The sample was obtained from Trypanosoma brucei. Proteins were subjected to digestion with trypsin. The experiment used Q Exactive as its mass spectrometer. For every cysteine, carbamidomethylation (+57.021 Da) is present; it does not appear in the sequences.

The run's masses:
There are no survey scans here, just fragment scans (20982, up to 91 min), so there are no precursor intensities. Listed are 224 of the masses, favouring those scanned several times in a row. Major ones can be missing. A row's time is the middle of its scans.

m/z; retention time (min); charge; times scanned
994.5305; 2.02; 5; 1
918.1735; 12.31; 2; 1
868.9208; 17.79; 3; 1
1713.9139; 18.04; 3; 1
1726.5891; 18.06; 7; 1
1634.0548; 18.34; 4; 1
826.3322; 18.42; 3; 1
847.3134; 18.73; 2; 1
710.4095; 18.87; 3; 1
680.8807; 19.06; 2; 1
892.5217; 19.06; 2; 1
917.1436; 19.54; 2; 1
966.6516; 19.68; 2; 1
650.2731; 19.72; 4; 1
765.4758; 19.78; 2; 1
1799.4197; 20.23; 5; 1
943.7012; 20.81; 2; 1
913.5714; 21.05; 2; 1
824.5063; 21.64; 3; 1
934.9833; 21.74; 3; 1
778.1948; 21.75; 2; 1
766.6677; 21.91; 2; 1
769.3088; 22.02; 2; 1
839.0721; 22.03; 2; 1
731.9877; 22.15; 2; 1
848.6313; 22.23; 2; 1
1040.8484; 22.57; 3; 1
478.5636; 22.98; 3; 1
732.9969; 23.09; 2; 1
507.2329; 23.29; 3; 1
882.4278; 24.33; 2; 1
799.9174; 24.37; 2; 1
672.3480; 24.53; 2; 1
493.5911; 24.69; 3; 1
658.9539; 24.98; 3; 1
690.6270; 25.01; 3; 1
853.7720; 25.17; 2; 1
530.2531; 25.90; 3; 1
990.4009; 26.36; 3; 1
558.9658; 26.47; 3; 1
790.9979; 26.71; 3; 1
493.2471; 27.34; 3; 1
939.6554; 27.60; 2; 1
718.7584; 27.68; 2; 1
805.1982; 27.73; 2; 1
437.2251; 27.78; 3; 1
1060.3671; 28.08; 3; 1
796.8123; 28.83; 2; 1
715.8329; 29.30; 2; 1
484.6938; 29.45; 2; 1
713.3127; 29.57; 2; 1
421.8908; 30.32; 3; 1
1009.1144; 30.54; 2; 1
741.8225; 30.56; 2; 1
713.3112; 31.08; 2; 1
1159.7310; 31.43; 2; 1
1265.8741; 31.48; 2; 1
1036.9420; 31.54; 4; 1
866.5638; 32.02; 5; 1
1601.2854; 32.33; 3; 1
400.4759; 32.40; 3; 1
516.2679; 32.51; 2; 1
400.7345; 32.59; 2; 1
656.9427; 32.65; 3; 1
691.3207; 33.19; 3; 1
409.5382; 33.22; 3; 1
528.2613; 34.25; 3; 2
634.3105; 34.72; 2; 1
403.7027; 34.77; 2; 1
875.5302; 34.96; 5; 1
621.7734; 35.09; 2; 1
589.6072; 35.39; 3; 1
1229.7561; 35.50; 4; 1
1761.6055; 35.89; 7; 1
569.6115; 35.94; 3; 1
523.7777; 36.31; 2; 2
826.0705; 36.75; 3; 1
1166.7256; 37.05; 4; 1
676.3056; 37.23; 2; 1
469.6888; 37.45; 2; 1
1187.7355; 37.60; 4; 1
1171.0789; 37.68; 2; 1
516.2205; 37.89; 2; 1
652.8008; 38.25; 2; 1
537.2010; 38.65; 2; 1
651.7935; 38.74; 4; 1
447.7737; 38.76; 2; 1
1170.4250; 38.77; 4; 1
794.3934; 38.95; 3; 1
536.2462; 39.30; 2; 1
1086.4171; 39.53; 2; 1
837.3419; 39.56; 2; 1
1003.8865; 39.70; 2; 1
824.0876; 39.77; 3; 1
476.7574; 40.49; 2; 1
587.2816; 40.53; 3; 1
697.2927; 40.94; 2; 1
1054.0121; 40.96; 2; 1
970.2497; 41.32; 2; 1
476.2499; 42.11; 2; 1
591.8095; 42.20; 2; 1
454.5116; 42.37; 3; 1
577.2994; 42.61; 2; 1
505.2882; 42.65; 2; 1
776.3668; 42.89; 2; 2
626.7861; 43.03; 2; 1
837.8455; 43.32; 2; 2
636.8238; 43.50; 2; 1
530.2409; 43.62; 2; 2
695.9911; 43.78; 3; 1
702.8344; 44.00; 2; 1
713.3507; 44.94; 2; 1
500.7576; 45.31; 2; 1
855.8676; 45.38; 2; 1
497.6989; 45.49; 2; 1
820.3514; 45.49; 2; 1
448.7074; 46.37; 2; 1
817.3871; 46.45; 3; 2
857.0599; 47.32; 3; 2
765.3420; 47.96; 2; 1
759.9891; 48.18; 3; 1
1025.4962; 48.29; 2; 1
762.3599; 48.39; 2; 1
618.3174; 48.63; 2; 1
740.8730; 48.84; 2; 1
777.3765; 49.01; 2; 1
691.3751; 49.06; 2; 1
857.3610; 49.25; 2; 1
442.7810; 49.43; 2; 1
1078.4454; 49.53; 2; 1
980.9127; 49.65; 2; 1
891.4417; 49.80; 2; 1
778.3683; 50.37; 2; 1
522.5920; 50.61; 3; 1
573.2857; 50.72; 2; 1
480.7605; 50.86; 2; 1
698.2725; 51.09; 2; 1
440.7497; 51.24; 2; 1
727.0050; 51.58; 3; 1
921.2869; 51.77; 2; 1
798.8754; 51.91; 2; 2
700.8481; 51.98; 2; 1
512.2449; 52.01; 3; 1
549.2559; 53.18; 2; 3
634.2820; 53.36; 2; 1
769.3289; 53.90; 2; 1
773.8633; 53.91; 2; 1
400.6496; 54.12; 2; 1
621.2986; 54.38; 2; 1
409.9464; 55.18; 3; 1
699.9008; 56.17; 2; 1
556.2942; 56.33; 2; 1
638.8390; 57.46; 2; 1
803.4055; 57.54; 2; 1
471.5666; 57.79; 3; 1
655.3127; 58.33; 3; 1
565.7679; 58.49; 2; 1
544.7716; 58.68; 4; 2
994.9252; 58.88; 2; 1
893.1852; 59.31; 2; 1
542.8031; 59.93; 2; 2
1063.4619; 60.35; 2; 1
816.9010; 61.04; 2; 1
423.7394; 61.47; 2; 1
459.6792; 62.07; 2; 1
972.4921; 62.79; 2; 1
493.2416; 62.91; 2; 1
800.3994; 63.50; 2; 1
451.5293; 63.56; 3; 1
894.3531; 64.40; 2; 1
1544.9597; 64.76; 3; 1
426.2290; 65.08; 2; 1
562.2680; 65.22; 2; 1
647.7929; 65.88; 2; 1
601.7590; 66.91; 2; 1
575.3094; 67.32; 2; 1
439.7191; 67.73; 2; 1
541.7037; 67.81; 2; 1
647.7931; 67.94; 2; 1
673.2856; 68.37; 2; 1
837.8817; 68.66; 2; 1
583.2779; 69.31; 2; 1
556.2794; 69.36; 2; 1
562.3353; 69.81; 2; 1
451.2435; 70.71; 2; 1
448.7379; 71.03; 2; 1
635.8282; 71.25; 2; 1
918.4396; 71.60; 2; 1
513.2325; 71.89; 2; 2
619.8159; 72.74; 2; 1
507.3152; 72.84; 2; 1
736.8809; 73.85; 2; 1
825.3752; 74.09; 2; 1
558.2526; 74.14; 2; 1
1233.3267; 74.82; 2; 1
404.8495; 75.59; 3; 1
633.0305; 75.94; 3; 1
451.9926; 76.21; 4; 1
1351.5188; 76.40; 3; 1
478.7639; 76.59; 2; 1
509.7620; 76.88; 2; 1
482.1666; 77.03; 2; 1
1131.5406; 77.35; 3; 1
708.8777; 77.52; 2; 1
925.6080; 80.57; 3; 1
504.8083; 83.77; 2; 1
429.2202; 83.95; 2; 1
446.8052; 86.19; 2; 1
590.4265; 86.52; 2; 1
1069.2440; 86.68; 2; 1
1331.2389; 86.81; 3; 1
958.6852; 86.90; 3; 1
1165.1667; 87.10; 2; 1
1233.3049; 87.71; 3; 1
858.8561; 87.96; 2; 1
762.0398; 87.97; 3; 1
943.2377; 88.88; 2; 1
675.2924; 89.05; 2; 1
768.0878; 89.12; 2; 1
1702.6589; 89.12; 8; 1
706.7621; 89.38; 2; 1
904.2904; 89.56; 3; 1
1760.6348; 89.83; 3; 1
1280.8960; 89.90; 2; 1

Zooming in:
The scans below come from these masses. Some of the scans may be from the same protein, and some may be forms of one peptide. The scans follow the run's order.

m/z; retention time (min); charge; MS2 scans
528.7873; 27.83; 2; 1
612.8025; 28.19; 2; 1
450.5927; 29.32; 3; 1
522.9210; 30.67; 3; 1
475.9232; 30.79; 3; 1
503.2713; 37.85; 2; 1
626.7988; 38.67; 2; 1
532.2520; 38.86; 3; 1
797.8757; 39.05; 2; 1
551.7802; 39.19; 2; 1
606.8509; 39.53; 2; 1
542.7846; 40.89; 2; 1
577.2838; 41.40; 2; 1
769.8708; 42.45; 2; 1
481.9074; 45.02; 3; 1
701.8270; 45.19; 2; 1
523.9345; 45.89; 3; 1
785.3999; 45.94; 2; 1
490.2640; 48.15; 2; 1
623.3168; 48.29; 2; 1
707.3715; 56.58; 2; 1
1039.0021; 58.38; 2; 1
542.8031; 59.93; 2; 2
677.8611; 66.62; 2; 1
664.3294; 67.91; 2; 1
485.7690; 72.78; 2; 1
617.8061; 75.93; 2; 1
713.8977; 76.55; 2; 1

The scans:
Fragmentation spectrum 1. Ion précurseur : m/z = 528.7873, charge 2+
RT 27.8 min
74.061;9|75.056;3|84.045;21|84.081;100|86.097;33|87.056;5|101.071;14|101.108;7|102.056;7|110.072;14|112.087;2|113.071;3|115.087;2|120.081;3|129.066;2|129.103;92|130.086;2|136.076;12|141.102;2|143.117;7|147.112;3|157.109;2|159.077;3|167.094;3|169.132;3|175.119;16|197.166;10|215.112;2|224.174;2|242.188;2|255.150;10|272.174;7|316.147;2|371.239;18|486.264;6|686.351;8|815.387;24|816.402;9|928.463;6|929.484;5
Sequence: KIEAEDVPR
Confidence in the match: 0.99
Source protein: carboxypeptidase Taq (Tb11.02.0100, Q386R0)
Assignments: imm. E-H2O (84.045), imm. K-NH3 (84.081), imm. L/I (86.097), a1 (101.108), imm. E (102.056), imm. R-NH3 (112.087), y1-H2O (157.109), y1 (175.119), b2-H2O (224.174), b2 (242.188), y2-NH3 (255.150), y2 (272.174), y3 (371.239), y4 (486.264), y6 (686.351), y7 (815.387), y8 (928.463)

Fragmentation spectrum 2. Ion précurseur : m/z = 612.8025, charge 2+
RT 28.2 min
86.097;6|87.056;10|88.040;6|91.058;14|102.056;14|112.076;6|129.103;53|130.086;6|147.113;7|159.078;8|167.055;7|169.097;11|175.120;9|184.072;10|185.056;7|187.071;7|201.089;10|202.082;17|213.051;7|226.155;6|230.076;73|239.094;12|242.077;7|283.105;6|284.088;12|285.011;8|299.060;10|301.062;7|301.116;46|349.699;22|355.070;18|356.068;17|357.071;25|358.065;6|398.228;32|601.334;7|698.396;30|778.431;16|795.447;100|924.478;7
Sequence: NDAEPPAVQQR
Confidence in the match: 0.99
Source protein: Retrotransposon hot spot (RHS) protein, putative (3B10.190, Q584M7)
Assignments: a1 (87.056), imm. D (88.040), imm. E (102.056), int(DA-CO) (159.078), int(PA) (169.097), y1 (175.120), int(DA) (187.071), int(AE) (201.089), a2 (202.082), b2-NH3 (213.051), b2 (230.076), b3-H2O (283.105), b3-NH3 (284.088), b3 (301.116), y6++ (349.699), y7++ (398.228), y5 (601.334), y6 (698.396), y7-NH3 (778.431), y7 (795.447), y8 (924.478)

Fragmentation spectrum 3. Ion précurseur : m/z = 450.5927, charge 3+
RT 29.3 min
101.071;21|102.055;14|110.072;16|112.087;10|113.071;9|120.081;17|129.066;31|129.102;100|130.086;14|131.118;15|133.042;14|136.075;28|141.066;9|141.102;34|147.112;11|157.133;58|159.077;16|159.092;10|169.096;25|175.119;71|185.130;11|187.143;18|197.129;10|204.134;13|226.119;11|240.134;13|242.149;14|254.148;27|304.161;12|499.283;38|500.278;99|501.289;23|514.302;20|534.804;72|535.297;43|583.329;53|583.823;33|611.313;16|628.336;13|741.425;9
Sequence: ALPAAQQRPIER
Confidence in the match: 0.99
Source protein: Retrotransposon hot spot (RHS) protein, putative (3B10.190, Q584M7)
Assignments: imm. Q (101.071), imm. E (102.055), imm. R-NH3 (112.087), a2 (157.133), y1 (175.119), b2 (185.130), int(PAA) (240.134), y2 (304.161), y8++ (499.283), y4 (514.302), y9++ (534.804), b6-NH3 (535.297), y10++ (583.329)

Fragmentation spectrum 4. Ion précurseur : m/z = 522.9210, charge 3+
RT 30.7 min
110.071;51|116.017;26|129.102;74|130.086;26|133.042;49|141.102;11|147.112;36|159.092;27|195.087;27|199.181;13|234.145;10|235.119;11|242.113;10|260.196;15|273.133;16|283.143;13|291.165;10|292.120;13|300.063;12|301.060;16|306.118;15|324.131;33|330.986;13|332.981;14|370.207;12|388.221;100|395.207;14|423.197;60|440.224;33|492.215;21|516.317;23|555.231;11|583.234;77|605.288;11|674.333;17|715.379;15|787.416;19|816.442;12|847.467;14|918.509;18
Sequence: HGEVCPANWKPGSK
Confidence in the match: 0.99
Source protein: thioredoxin-dependent peroxiredoxin (Tb09.160.4250, Q38EX8)
Assignments: imm. H (110.071), y1-H2O (129.102), y1-NH3 (130.086), imm. C(cam) (133.042), y1 (147.112), imm. W (159.092), b2 (195.087), y2 (234.145), int(PGS) (242.113), int(PAN) (283.143), y3 (291.165), b5++ (292.120), b3-H2O (306.118), b3 (324.131), y4-H2O (370.207), y4 (388.221), a4 (395.207), b4 (423.197), y5 (516.317), a5 (555.231), b5 (583.234), y7 (816.442)

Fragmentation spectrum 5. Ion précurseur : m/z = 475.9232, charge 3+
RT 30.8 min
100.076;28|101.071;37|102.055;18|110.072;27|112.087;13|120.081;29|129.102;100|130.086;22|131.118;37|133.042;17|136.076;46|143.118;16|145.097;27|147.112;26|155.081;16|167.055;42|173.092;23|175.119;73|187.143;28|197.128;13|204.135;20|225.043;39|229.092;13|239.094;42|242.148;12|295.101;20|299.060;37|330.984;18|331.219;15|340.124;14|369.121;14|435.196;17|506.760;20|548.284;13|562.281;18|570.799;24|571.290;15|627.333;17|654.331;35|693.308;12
Sequence: ATLQNNLPNERR
Confidence in the match: 0.90
Source protein: Glyceraldehyde-3-phosphate dehydrogenase, glycosomal (P22512)
Assignments: imm. Q (101.071), imm. E (102.055), imm. R-NH3 (112.087), a2 (145.097), b2-H2O (155.081), b2 (173.092), y1 (175.119), y2 (331.219), y8++ (506.760), y9-NH3++ (562.281), y9++ (570.799), y10++ (627.333), y5-NH3 (654.331)

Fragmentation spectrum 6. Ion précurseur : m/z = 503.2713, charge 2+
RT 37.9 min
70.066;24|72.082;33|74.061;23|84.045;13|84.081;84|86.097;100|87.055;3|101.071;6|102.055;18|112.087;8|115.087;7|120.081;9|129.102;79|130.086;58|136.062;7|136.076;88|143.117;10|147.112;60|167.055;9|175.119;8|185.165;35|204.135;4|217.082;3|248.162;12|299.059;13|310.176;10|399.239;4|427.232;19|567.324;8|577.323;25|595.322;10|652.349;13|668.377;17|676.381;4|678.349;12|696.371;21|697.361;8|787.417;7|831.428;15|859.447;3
Sequence: (+27.99)-LERPATYK
Confidence in the match: 0.80
Source protein: Glyceraldehyde-3-phosphate dehydrogenase, cytosolic (P10097), if the peptide is right
Assignments: imm. P (70.066), imm. T (74.061), imm. E-H2O (84.045), imm. K-NH3 (84.081), imm. L/I (86.097), imm. E (102.055), imm. R-NH3 (112.087), y1-H2O (129.102), y1-NH3 (130.086), imm. Y (136.076), y1 (147.112), y2 (310.176), a3 (399.239), b3 (427.232), a5 (567.324), b5 (595.322), a6 (668.377), b6-H2O (678.349), b6 (696.371), b7 (859.447)

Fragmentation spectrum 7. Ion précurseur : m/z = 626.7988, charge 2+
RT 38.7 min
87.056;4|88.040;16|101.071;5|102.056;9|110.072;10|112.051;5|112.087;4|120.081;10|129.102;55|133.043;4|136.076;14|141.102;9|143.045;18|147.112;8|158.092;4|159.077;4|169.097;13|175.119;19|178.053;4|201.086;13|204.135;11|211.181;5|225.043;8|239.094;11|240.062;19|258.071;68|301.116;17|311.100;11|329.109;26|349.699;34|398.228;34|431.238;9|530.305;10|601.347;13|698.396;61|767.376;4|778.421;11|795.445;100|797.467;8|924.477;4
Relative to scan 2, the neutral mass is about 27.99 Da heavier. The peaks in common include that scan's y1, y5, y6, y6++, y7, y7++ and y8. Shifted by that mass: scan 2's b2 to 258.071, b3 to 329.109.
Sequence: (+27.99)-NDAEPPAVQQR
Confidence in the match: 0.85
Source protein: Retrotransposon hot spot (RHS) protein, putative (3B10.190, Q584M7)
Assignments: imm. N (87.056), imm. D (88.040), imm. Q (101.071), imm. E (102.056), imm. R-NH3 (112.087), int(PA-CO) (141.102), b1 (143.045), y1-NH3 (158.092), int(PA) (169.097), y1 (175.119), int(AE) (201.086), b2-H2O (240.062), b2 (258.071), a3 (301.116), b3-H2O (311.100), b3 (329.109), y6++ (349.699), y7++ (398.228), y3 (431.238), y4 (530.305), y5 (601.347), y6 (698.396), y7-NH3 (778.421), y7 (795.445), y8 (924.477)

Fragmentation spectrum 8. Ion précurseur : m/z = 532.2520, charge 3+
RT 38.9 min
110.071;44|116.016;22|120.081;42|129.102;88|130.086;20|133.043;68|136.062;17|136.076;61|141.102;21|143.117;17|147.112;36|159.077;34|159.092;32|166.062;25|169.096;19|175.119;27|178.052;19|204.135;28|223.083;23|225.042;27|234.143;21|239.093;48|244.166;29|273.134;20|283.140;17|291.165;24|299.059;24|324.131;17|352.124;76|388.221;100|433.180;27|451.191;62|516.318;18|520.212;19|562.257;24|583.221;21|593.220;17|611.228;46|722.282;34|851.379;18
Against scan 4, this peptide measures about 27.99 Da heavier. The peaks in common include that scan's y1, y2, y3, y4 and y5. Shifted by that mass: scan 4's b2 to 223.083, b3 to 352.124, b4 to 451.191, b5 to 611.228.
Sequence: (+27.99)-HGEVCPANWKPGSK
Confidence in the match: 0.90
Source protein: thioredoxin-dependent peroxiredoxin (Tb09.160.4250, Q38EX8)
Assignments: imm. H (110.071), y1-H2O (129.102), y1-NH3 (130.086), imm. C(cam) (133.043), int(PA-CO) (141.102), y1 (147.112), imm. W (159.092), b1 (166.062), int(PA) (169.096), b2 (223.083), y2 (234.143), int(PAN) (283.140), y3 (291.165), a3 (324.131), b3 (352.124), y4 (388.221), b4-H2O (433.180), b4 (451.191), y5 (516.318), b5-H2O (593.220), b5 (611.228)

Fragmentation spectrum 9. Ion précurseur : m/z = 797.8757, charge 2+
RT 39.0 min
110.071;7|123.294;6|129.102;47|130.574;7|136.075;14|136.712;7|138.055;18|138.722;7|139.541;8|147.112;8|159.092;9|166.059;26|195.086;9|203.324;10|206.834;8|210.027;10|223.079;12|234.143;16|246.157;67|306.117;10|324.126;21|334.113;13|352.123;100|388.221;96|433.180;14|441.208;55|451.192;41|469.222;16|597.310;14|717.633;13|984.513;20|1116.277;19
The same neutral mass as scan 8, at another charge and at about the same time. Shared peaks include scan 8's b1, b2, b3, b4, y1, y2 and y4.
Sequence: (+27.99)-HGEVCPANWKPGSK
Confidence in the match: 0.90
Source protein: thioredoxin-dependent peroxiredoxin (Tb09.160.4250, Q38EX8)
Assignments: imm. H (110.071), y1-H2O (129.102), y1 (147.112), imm. W (159.092), b1 (166.059), a2 (195.086), b2 (223.079), y2 (234.143), a3 (324.126), b3-H2O (334.113), b3 (352.123), y4 (388.221), b4-H2O (433.180), b4 (451.192), int(PANWK) (597.310), y9 (984.513)

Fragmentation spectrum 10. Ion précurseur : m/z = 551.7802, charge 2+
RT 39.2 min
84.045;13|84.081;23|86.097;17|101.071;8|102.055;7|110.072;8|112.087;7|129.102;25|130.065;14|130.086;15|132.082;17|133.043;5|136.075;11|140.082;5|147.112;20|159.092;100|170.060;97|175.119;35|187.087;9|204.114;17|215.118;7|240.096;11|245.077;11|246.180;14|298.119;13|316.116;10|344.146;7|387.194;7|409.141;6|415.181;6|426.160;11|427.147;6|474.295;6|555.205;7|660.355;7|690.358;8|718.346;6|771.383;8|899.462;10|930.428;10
Sequence: WQQADEVVK
Confidence in the match: 0.99
Source protein: Retrotransposon hot spot (RHS) protein, putative (3B10.190, Q584M7)
Assignments: imm. E-H2O (84.045), imm. K-NH3 (84.081), imm. Q (101.071), imm. E (102.055), y1-H2O (129.102), y1-NH3 (130.086), y1 (147.112), imm. W (159.092), y2 (246.180), b2-NH3 (298.119), int(ADE) (316.116), int(DEV) (344.146), int(ADEV) (415.181), y4 (474.295), y6 (660.355), y7-NH3 (771.383), y8-NH3 (899.462)

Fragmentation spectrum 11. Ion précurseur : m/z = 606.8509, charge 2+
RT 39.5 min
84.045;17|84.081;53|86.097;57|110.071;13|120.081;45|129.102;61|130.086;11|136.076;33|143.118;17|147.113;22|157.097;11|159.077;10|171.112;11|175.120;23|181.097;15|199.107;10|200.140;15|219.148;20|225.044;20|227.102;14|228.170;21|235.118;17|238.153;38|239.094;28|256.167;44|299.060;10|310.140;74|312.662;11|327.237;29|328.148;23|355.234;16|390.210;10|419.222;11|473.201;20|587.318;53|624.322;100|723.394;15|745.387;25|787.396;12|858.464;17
Sequence: (+27.99)-KVVISAPASGGAK
Confidence in the match: 0.50
Competing matches: K(+27.99)VVISAPASGGAK (prob. 0.15)
Localization is not certain.
Source protein: Glyceraldehyde-3-phosphate dehydrogenase, glycosomal (P22512), if the peptide is right
Assignments, taking the likeliest candidate: imm. K-NH3 (84.081), imm. L/I (86.097), a1 (129.102), y1-NH3 (130.086), y1 (147.113), b1 (157.097), y2-H2O (200.140), a2 (228.170), b2-H2O (238.153), b2 (256.167), a3 (327.237), b3 (355.234), y5 (419.222), y7 (587.318), y9 (745.387), y10 (858.464)

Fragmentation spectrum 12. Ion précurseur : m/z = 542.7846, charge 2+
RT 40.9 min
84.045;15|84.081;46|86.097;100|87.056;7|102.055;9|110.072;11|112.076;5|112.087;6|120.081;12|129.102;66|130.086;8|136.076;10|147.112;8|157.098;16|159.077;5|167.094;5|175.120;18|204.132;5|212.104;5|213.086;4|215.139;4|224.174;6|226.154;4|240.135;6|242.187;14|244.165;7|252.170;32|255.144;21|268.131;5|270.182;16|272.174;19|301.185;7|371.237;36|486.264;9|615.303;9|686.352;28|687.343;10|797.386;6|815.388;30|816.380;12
Compared with scan 1, this peptide measures about 27.99 Da heavier. The peaks in common include scan 1's y1, y2, y3, y4, y6 and y7. Shifted by that mass: that scan's b2 to 270.182.
Sequence: (+27.99)-KIEAEDVPR
Confidence in the match: 0.75
Source protein: carboxypeptidase Taq (Tb11.02.0100, Q386R0), if the peptide is right
Assignments: imm. E-H2O (84.045), imm. K-NH3 (84.081), imm. L/I (86.097), imm. E (102.055), imm. R-NH3 (112.087), a1 (129.102), b1 (157.098), y1 (175.120), a2 (242.187), b2-H2O (252.170), y2-NH3 (255.144), b2 (270.182), y2 (272.174), y3 (371.237), y4 (486.264), y5 (615.303), y6 (686.352), y7-H2O (797.386), y7 (815.388)

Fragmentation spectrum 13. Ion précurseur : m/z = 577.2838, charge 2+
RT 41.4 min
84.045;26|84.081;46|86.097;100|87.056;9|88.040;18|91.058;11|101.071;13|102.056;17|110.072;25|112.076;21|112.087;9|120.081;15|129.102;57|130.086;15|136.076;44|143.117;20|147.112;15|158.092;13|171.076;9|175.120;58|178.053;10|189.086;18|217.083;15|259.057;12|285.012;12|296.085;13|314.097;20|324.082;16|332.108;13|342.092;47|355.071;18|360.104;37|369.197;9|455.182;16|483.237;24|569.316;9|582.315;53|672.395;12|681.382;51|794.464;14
Sequence: (+27.99)-DDTLVVNGHR
Confidence in the match: 0.85
Source protein: Glyceraldehyde-3-phosphate dehydrogenase, glycosomal (P22512)
Assignments: imm. L/I (86.097), imm. N (87.056), imm. D (88.040), imm. H (110.072), imm. R-NH3 (112.087), y1-NH3 (158.092), y1 (175.120), int(DT-CO) (189.086), int(DT) (217.083), b2 (259.057), a3 (332.108), b3-H2O (342.092), b3 (360.104), y3 (369.197), b4-H2O (455.182), y4 (483.237), y5 (582.315), y6 (681.382), y7 (794.464)

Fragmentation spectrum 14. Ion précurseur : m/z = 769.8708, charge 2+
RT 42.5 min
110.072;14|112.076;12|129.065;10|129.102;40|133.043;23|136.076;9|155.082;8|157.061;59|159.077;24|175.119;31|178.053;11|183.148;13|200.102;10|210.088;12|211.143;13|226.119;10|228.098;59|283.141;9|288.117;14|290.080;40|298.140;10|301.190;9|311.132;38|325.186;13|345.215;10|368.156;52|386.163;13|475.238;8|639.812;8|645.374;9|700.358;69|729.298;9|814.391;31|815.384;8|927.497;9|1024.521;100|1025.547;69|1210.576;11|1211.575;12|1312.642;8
Sequence: (+27.99)-QATGEPLNPQYHR
Confidence in the match: 0.90
Source protein: carboxypeptidase Taq (Tb11.02.0100, Q386R0)
Assignments: imm. H (110.072), a1 (129.065), imm. Y (136.076), b1 (157.061), int(TG) (159.077), y1 (175.119), int(PL-CO) (183.148), a2 (200.102), b2-H2O (210.088), int(PL) (211.143), int(PQ) (226.119), b2 (228.098), int(TGE) (288.117), b3-H2O (311.132), int(PLN) (325.186), b4-H2O (368.156), b4 (386.163), y3 (475.238), y5 (700.358), y6 (814.391), y7 (927.497), y8 (1024.521), y10 (1210.576), y10 isotope (1211.575)

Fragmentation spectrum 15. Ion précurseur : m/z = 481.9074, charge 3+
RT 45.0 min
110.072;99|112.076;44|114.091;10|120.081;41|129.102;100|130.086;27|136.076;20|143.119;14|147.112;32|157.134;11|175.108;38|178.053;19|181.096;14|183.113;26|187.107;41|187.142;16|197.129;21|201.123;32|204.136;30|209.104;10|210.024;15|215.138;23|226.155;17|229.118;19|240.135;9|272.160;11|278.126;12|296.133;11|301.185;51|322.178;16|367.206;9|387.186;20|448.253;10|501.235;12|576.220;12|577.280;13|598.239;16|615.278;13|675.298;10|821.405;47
Sequence: LDVSAHPFCGNVK
Confidence in the match: 0.90
Source protein: carboxypeptidase Taq (Tb11.02.0100, Q386R0)
Assignments: imm. H (110.072), imm. F (120.081), y1-H2O (129.102), y1-NH3 (130.086), y1 (147.112), a2 (201.123), b2 (229.118), int(SAH-H2O) (278.126), int(SAH) (296.133), int(PFCGN) (576.220), y5 (577.280), y7 (821.405)

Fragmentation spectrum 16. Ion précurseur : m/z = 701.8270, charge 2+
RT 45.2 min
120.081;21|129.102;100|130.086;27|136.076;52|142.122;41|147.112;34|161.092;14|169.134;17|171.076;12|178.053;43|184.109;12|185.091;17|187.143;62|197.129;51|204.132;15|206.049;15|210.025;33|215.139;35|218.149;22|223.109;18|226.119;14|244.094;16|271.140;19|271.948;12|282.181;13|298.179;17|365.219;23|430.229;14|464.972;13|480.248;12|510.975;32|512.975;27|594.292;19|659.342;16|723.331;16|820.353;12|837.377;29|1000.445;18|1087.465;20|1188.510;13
Sequence: ITTSYNENDFAK
Confidence in the match: 0.99
Source protein: carboxypeptidase Taq (Tb11.02.0100, Q386R0)
Assignments: imm. F (120.081), y1-H2O (129.102), y1-NH3 (130.086), imm. Y (136.076), y1 (147.112), a2 (187.143), b2-H2O (197.129), b2 (215.139), y2 (218.149), int(NE) (244.094), b3-H2O (298.179), y3 (365.219), y4 (480.248), y5 (594.292), y6 (723.331), y7-NH3 (820.353), y7 (837.377), y8 (1000.445), y9 (1087.465), y10 (1188.510)

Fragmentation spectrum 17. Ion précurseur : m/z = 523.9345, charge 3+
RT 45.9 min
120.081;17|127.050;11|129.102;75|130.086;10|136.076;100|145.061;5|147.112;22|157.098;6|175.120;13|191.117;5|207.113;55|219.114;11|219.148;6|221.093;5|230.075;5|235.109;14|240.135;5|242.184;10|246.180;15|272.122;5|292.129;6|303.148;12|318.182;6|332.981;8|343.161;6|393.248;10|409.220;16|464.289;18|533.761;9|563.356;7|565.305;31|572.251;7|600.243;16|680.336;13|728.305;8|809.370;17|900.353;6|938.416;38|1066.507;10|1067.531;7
Sequence: AYGVLKEEDGVAYR
Confidence in the match: 0.99
Source protein: thioredoxin-dependent peroxiredoxin (Tb09.160.4250, Q38EX8)
Assignments: int(GV-CO) (129.102), imm. Y (136.076), int(GV) (157.098), y1 (175.120), a2 (207.113), int(YG) (221.093), b2 (235.109), int(LK) (242.184), int(DGV) (272.122), b3 (292.129), int(DGVA) (343.161), y3 (409.220), y9++ (533.761), y5 (565.305), y6 (680.336), y7 (809.370), y8 (938.416), y9 (1066.507)

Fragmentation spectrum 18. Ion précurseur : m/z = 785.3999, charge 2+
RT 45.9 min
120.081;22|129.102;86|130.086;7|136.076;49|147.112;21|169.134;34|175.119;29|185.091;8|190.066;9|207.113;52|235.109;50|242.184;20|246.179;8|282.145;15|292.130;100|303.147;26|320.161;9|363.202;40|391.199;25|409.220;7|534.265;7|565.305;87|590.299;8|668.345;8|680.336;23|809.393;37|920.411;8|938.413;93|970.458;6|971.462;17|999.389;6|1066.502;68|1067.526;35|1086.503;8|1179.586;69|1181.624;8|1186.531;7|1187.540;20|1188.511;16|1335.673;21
The same neutral mass as scan 17, at another charge and at about the same time. Recurring here: that scan's b2, b3, y1, y3, y5, y6, y8 and y9.
Sequence: AYGVLKEEDGVAYR
Confidence in the match: 0.99
Source protein: thioredoxin-dependent peroxiredoxin (Tb09.160.4250, Q38EX8)
Assignments: imm. Y (136.076), y1 (175.119), a2 (207.113), b2 (235.109), int(LK) (242.184), b3 (292.130), int(YGV) (320.161), a4 (363.202), b4 (391.199), y3 (409.220), y5 (565.305), y10++ (590.299), y12++ (668.345), y6 (680.336), y7 (809.393), y8-H2O (920.411), y8 (938.413), y9 (1066.502), y10 (1179.586), y12 (1335.673)

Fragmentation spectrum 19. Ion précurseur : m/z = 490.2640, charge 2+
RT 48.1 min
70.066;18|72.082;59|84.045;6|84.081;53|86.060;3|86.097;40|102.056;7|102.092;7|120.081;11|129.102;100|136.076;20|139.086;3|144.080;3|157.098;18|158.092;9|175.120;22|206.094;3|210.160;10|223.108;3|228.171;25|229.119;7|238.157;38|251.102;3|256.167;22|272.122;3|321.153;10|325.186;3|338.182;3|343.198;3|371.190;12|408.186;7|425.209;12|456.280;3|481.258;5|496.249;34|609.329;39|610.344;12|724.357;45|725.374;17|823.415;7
Sequence: (+27.99)-KVDLASYR
Confidence in the match: 0.90
Source protein: thioredoxin-dependent peroxiredoxin (Tb09.160.4250, Q38EX8)
Assignments: imm. V (72.082), imm. K-NH3 (84.081), imm. L/I (86.097), a1 (129.102), imm. Y (136.076), b1 (157.098), y1-NH3 (158.092), y1 (175.120), int(SY-CO) (223.108), a2 (228.171), int(DL) (229.119), b2-H2O (238.157), int(SY) (251.102), b2 (256.167), y2-NH3 (321.153), y2 (338.182), a3 (343.198), b3 (371.190), y3-NH3 (408.186), y3 (425.209), parent-H2O++ (481.258), y4 (496.249), y5 (609.329), y6 (724.357), y7 (823.415)

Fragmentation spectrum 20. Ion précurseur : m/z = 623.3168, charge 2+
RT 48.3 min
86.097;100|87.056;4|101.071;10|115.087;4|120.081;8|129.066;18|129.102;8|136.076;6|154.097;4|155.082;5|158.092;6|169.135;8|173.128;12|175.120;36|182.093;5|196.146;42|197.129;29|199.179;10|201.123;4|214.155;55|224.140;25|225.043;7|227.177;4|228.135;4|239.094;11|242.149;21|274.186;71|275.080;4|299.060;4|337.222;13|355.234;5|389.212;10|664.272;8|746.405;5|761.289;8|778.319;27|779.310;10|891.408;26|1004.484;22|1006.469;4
Sequence: QIIINCDDVR
Confidence in the match: 0.99
Source protein: a variant or close relative of Retrotransposon hot spot (RHS) protein, putative (3B10.190, Q584M7)
Assignments: imm. L/I (86.097), imm. N (87.056), a1 (101.071), y1-NH3 (158.092), y1 (175.120), int(II-CO) (199.179), a2 (214.155), b2-H2O (224.140), int(II) (227.177), int(IN) (228.135), b2 (242.149), y2 (274.186), int(NC) (275.080), b3-H2O (337.222), b3 (355.234), y3 (389.212), y5 (664.272), y6-NH3 (761.289), y6 (778.319), y7 (891.408), y8 (1004.484)

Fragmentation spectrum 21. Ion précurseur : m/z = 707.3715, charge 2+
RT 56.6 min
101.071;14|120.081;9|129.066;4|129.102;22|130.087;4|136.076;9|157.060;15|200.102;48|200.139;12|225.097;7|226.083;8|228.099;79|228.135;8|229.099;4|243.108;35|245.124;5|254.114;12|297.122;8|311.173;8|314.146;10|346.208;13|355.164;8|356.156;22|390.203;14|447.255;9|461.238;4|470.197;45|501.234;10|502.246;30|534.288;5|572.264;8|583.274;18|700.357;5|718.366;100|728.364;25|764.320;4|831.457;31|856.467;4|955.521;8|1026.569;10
Sequence: (+27.99)-GAAQNIIPSSTGAAK
Confidence in the match: 0.90
Source protein: Glyceraldehyde-3-phosphate dehydrogenase, cytosolic (P10097)
Assignments: imm. Q (101.071), a2 (129.066), y1-H2O (129.102), y1-NH3 (130.087), b2 (157.060), a3 (200.102), y2-H2O (200.139), b3 (228.099), int(NI) (228.135), int(QN) (243.108), int(AQN) (314.146), y4 (346.208), b4 (356.156), y5 (447.255), b5 (470.197), y6 (534.288), b6 (583.274), y8-H2O (700.357), y8 (718.366), y9 (831.457)

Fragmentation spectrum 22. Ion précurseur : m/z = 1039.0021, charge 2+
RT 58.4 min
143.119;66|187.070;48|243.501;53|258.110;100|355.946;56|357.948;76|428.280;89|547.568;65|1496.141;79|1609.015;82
Sequence: GEAIVSNASCTTNCLAPLAK
Confidence in the match: 0.60
Source protein: Glyceraldehyde-3-phosphate dehydrogenase, cytosolic (P10097), if the peptide is right
Assignments: b2 (187.070), b3 (258.110), y4 (428.280)

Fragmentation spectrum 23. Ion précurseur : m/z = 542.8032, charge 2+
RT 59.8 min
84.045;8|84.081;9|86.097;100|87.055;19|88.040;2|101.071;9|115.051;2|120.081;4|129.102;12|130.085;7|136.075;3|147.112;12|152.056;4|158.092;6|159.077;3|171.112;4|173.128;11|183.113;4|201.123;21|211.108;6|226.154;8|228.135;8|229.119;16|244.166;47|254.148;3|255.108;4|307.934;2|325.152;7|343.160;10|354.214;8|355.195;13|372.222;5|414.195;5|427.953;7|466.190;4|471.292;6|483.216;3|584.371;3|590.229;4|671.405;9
Sequence: (+27.99)-SLNASIVQPK
Confidence in the match: 0.90
Source protein: carboxypeptidase Taq (Tb11.02.0100, Q386R0)
Assignments: imm. Q-NH3 (84.045), imm. K-NH3 (84.081), imm. L/I (86.097), imm. N (87.055), a1 (88.040), imm. Q (101.071), y1-H2O (129.102), y1-NH3 (130.085), y1 (147.112), int(AS) (159.077), a2 (201.123), b2-H2O (211.108), y2-H2O (226.154), int(LN) (228.135), b2 (229.119), y2 (244.166), b3-H2O (325.152), b3 (343.160), y3-H2O (354.214), y3-NH3 (355.195), y3 (372.222), b4 (414.195), y4 (471.292), b5-H2O (483.216), y5 (584.371), y6 (671.405)

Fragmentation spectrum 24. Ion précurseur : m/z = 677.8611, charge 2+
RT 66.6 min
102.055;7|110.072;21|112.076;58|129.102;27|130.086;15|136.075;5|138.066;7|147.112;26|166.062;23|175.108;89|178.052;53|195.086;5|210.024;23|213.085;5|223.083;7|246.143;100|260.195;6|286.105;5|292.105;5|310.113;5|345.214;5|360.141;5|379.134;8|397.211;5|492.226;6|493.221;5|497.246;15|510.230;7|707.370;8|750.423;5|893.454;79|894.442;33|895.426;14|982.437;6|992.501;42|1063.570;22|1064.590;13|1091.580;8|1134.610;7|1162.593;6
Sequence: (+27.99)-HGSSLLTEELIK
Confidence in the match: 0.90
Source protein: carboxypeptidase Taq (Tb11.02.0100, Q386R0)
Assignments: imm. E (102.055), imm. H (110.072), y1-H2O (129.102), y1-NH3 (130.086), a1 (138.066), y1 (147.112), b1 (166.062), a2 (195.086), b2 (223.083), y2 (260.195), b3-H2O (292.105), b3 (310.113), b4-H2O (379.134), b5-H2O (492.226), b5 (510.230), b9 (982.437)

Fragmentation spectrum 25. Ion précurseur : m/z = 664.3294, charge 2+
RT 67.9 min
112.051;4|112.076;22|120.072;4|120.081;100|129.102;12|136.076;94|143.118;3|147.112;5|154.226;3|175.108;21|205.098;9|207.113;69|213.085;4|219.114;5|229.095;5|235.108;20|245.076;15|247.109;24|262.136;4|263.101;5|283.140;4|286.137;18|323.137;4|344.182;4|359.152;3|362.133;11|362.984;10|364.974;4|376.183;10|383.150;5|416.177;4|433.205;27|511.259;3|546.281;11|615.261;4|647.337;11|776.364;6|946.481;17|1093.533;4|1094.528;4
Sequence: AYFGLETLGNDK
Confidence in the match: 0.99
Source protein: carboxypeptidase Taq (Tb11.02.0100, Q386R0)
Assignments: imm. F (120.081), y1-H2O (129.102), imm. Y (136.076), y1 (147.112), int(FG) (205.098), a2 (207.113), b2 (235.108), y2 (262.136), int(LET) (344.182), y3-NH3 (359.152), y3 (376.183), y4-NH3 (416.177), y4 (433.205), y5 (546.281), y6 (647.337), y7 (776.364), y9 (946.481), y10 (1093.533), y10 isotope (1094.528)

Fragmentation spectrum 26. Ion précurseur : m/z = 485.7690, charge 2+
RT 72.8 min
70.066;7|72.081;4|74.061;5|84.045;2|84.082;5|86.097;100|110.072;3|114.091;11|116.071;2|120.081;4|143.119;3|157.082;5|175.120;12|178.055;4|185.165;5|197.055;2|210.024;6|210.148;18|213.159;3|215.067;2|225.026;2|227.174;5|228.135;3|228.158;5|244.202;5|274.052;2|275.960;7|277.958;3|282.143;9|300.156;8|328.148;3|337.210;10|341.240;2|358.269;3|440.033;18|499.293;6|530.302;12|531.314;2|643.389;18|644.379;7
Sequence: (+27.99)-EGILNLQR
Confidence in the match: 0.80
Source protein: Retrotransposon hot spot (RHS) protein, putative (3B10.190, Q584M7), if the peptide is right
Assignments: imm. E-H2O (84.045), imm. L/I (86.097), y1 (175.120), b2-H2O (197.055), b2 (215.067), int(IL) (227.174), int(LN) (228.135), a3 (300.156), b3 (328.148), y4 (530.302), y5 (643.389)

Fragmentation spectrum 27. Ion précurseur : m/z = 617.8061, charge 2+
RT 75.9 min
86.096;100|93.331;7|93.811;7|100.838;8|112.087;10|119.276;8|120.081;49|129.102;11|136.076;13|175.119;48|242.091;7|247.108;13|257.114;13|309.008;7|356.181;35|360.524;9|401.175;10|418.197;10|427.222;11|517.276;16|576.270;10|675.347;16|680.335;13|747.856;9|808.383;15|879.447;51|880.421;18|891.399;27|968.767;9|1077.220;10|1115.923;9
Sequence: (+27.99)-DIVAQYVNER
Confidence in the match: 0.90
Source protein: Alanine aminotransferase, putative (TB927.1.3950, Q4GYI2)
Assignments: imm. L/I (86.096), imm. R-NH3 (112.087), imm. Y (136.076), y1 (175.119), b2 (257.114), b3 (356.181), y3-NH3 (401.175), y3 (418.197), b4 (427.222), y4 (517.276), y5 (680.335), y6 (808.383), y7 (879.447)

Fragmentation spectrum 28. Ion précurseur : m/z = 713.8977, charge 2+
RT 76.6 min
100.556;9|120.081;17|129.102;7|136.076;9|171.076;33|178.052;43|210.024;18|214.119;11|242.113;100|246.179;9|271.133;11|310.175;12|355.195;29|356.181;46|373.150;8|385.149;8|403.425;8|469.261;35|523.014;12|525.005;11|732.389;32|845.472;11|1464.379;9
Sequence: (+27.99)-AAALNIIPSTTGAAK
Confidence in the match: 0.40
Source protein: Glyceraldehyde-3-phosphate dehydrogenase, glycosomal (P22512), if the peptide is right
Assignments: y1-H2O (129.102), b2 (171.076), a3 (214.119), b3 (242.113), b4 (355.195), y8 (732.389), y9 (845.472)

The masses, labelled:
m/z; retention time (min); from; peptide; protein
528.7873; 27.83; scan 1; KIEAEDVPR; carboxypeptidase Taq (Q386R0)
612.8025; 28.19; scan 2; NDAEPPAVQQR; 3B10.190
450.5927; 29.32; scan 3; ALPAAQQRPIER; 3B10.190
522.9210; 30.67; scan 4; HGEVCPANWKPGSK; thioredoxin-dependent peroxiredoxin (Q38EX8)
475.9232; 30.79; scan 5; ATLQNNLPNERR; Glyceraldehyde-3-phosphate dehydrogenase, glycosomal (P22512)
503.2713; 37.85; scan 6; (+27.99)-LERPATYK (uncertain); Glyceraldehyde-3-phosphate dehydrogenase, cytosolic (P10097), if the peptide is right
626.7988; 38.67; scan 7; (+27.99)-NDAEPPAVQQR; 3B10.190
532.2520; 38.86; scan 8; (+27.99)-HGEVCPANWKPGSK; thioredoxin-dependent peroxiredoxin (Q38EX8)
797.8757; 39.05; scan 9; (+27.99)-HGEVCPANWKPGSK; thioredoxin-dependent peroxiredoxin (Q38EX8)
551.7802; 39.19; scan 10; WQQADEVVK; 3B10.190
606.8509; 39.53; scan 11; (+27.99)-KVVISAPASGGAK (uncertain); Glyceraldehyde-3-phosphate dehydrogenase, glycosomal (P22512), if the peptide is right
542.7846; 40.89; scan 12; (+27.99)-KIEAEDVPR (uncertain); carboxypeptidase Taq (Q386R0), if the peptide is right
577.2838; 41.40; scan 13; (+27.99)-DDTLVVNGHR; Glyceraldehyde-3-phosphate dehydrogenase, glycosomal (P22512)
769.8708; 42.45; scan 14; (+27.99)-QATGEPLNPQYHR; carboxypeptidase Taq (Q386R0)
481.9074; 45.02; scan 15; LDVSAHPFCGNVK; carboxypeptidase Taq (Q386R0)
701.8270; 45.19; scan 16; ITTSYNENDFAK; carboxypeptidase Taq (Q386R0)
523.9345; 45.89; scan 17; AYGVLKEEDGVAYR; thioredoxin-dependent peroxiredoxin (Q38EX8)
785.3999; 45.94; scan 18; AYGVLKEEDGVAYR; thioredoxin-dependent peroxiredoxin (Q38EX8)
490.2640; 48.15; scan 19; (+27.99)-KVDLASYR; thioredoxin-dependent peroxiredoxin (Q38EX8)
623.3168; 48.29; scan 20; QIIINCDDVR; a variant or close relative of 3B10.190
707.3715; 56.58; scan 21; (+27.99)-GAAQNIIPSSTGAAK; Glyceraldehyde-3-phosphate dehydrogenase, cytosolic (P10097)
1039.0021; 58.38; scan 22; GEAIVSNASCTTNCLAPLAK (uncertain); Glyceraldehyde-3-phosphate dehydrogenase, cytosolic (P10097), if the peptide is right
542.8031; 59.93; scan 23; (+27.99)-SLNASIVQPK; carboxypeptidase Taq (Q386R0)
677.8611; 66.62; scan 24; (+27.99)-HGSSLLTEELIK; carboxypeptidase Taq (Q386R0)
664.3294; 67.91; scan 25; AYFGLETLGNDK; carboxypeptidase Taq (Q386R0)
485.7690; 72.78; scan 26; (+27.99)-EGILNLQR (uncertain); 3B10.190, if the peptide is right
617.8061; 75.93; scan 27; (+27.99)-DIVAQYVNER; Alanine aminotransferase, putative (Q4GYI2)
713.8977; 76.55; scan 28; (+27.99)-AAALNIIPSTTGAAK (only a guess); Glyceraldehyde-3-phosphate dehydrogenase, glycosomal (P22512), if the peptide is right

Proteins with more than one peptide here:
- Scans 1, 14, 15, 16, 23, 24 and 25: 7 peptides of carboxypeptidase Taq (Tb11.02.0100, Q386R0). These scans cover residues 193-202, 230-242, 247-258, 374-382, 390-401 and 467-491 of its 503 residues. Scan 12 may belong here too.
- Scans 2, 3, 7, 10 and 20: 4 peptides of Retrotransposon hot spot (RHS) protein, putative (3B10.190, Q584M7) or of its close relatives. Scan 26 may belong here too.
- Scans 4, 8, 9, 17, 18 and 19: 3 peptides of thioredoxin-dependent peroxiredoxin (Tb09.160.4250, Q38EX8). These scans cover residues 28-35, 115-128 and 169-182 of its 199 residues.
- Scans 5 and 13: 2 peptides of Glyceraldehyde-3-phosphate dehydrogenase, glycosomal (P22512). These scans cover residues 75-84 and 314-325 of its 359 residues. Scans 11 and 28 may belong here too.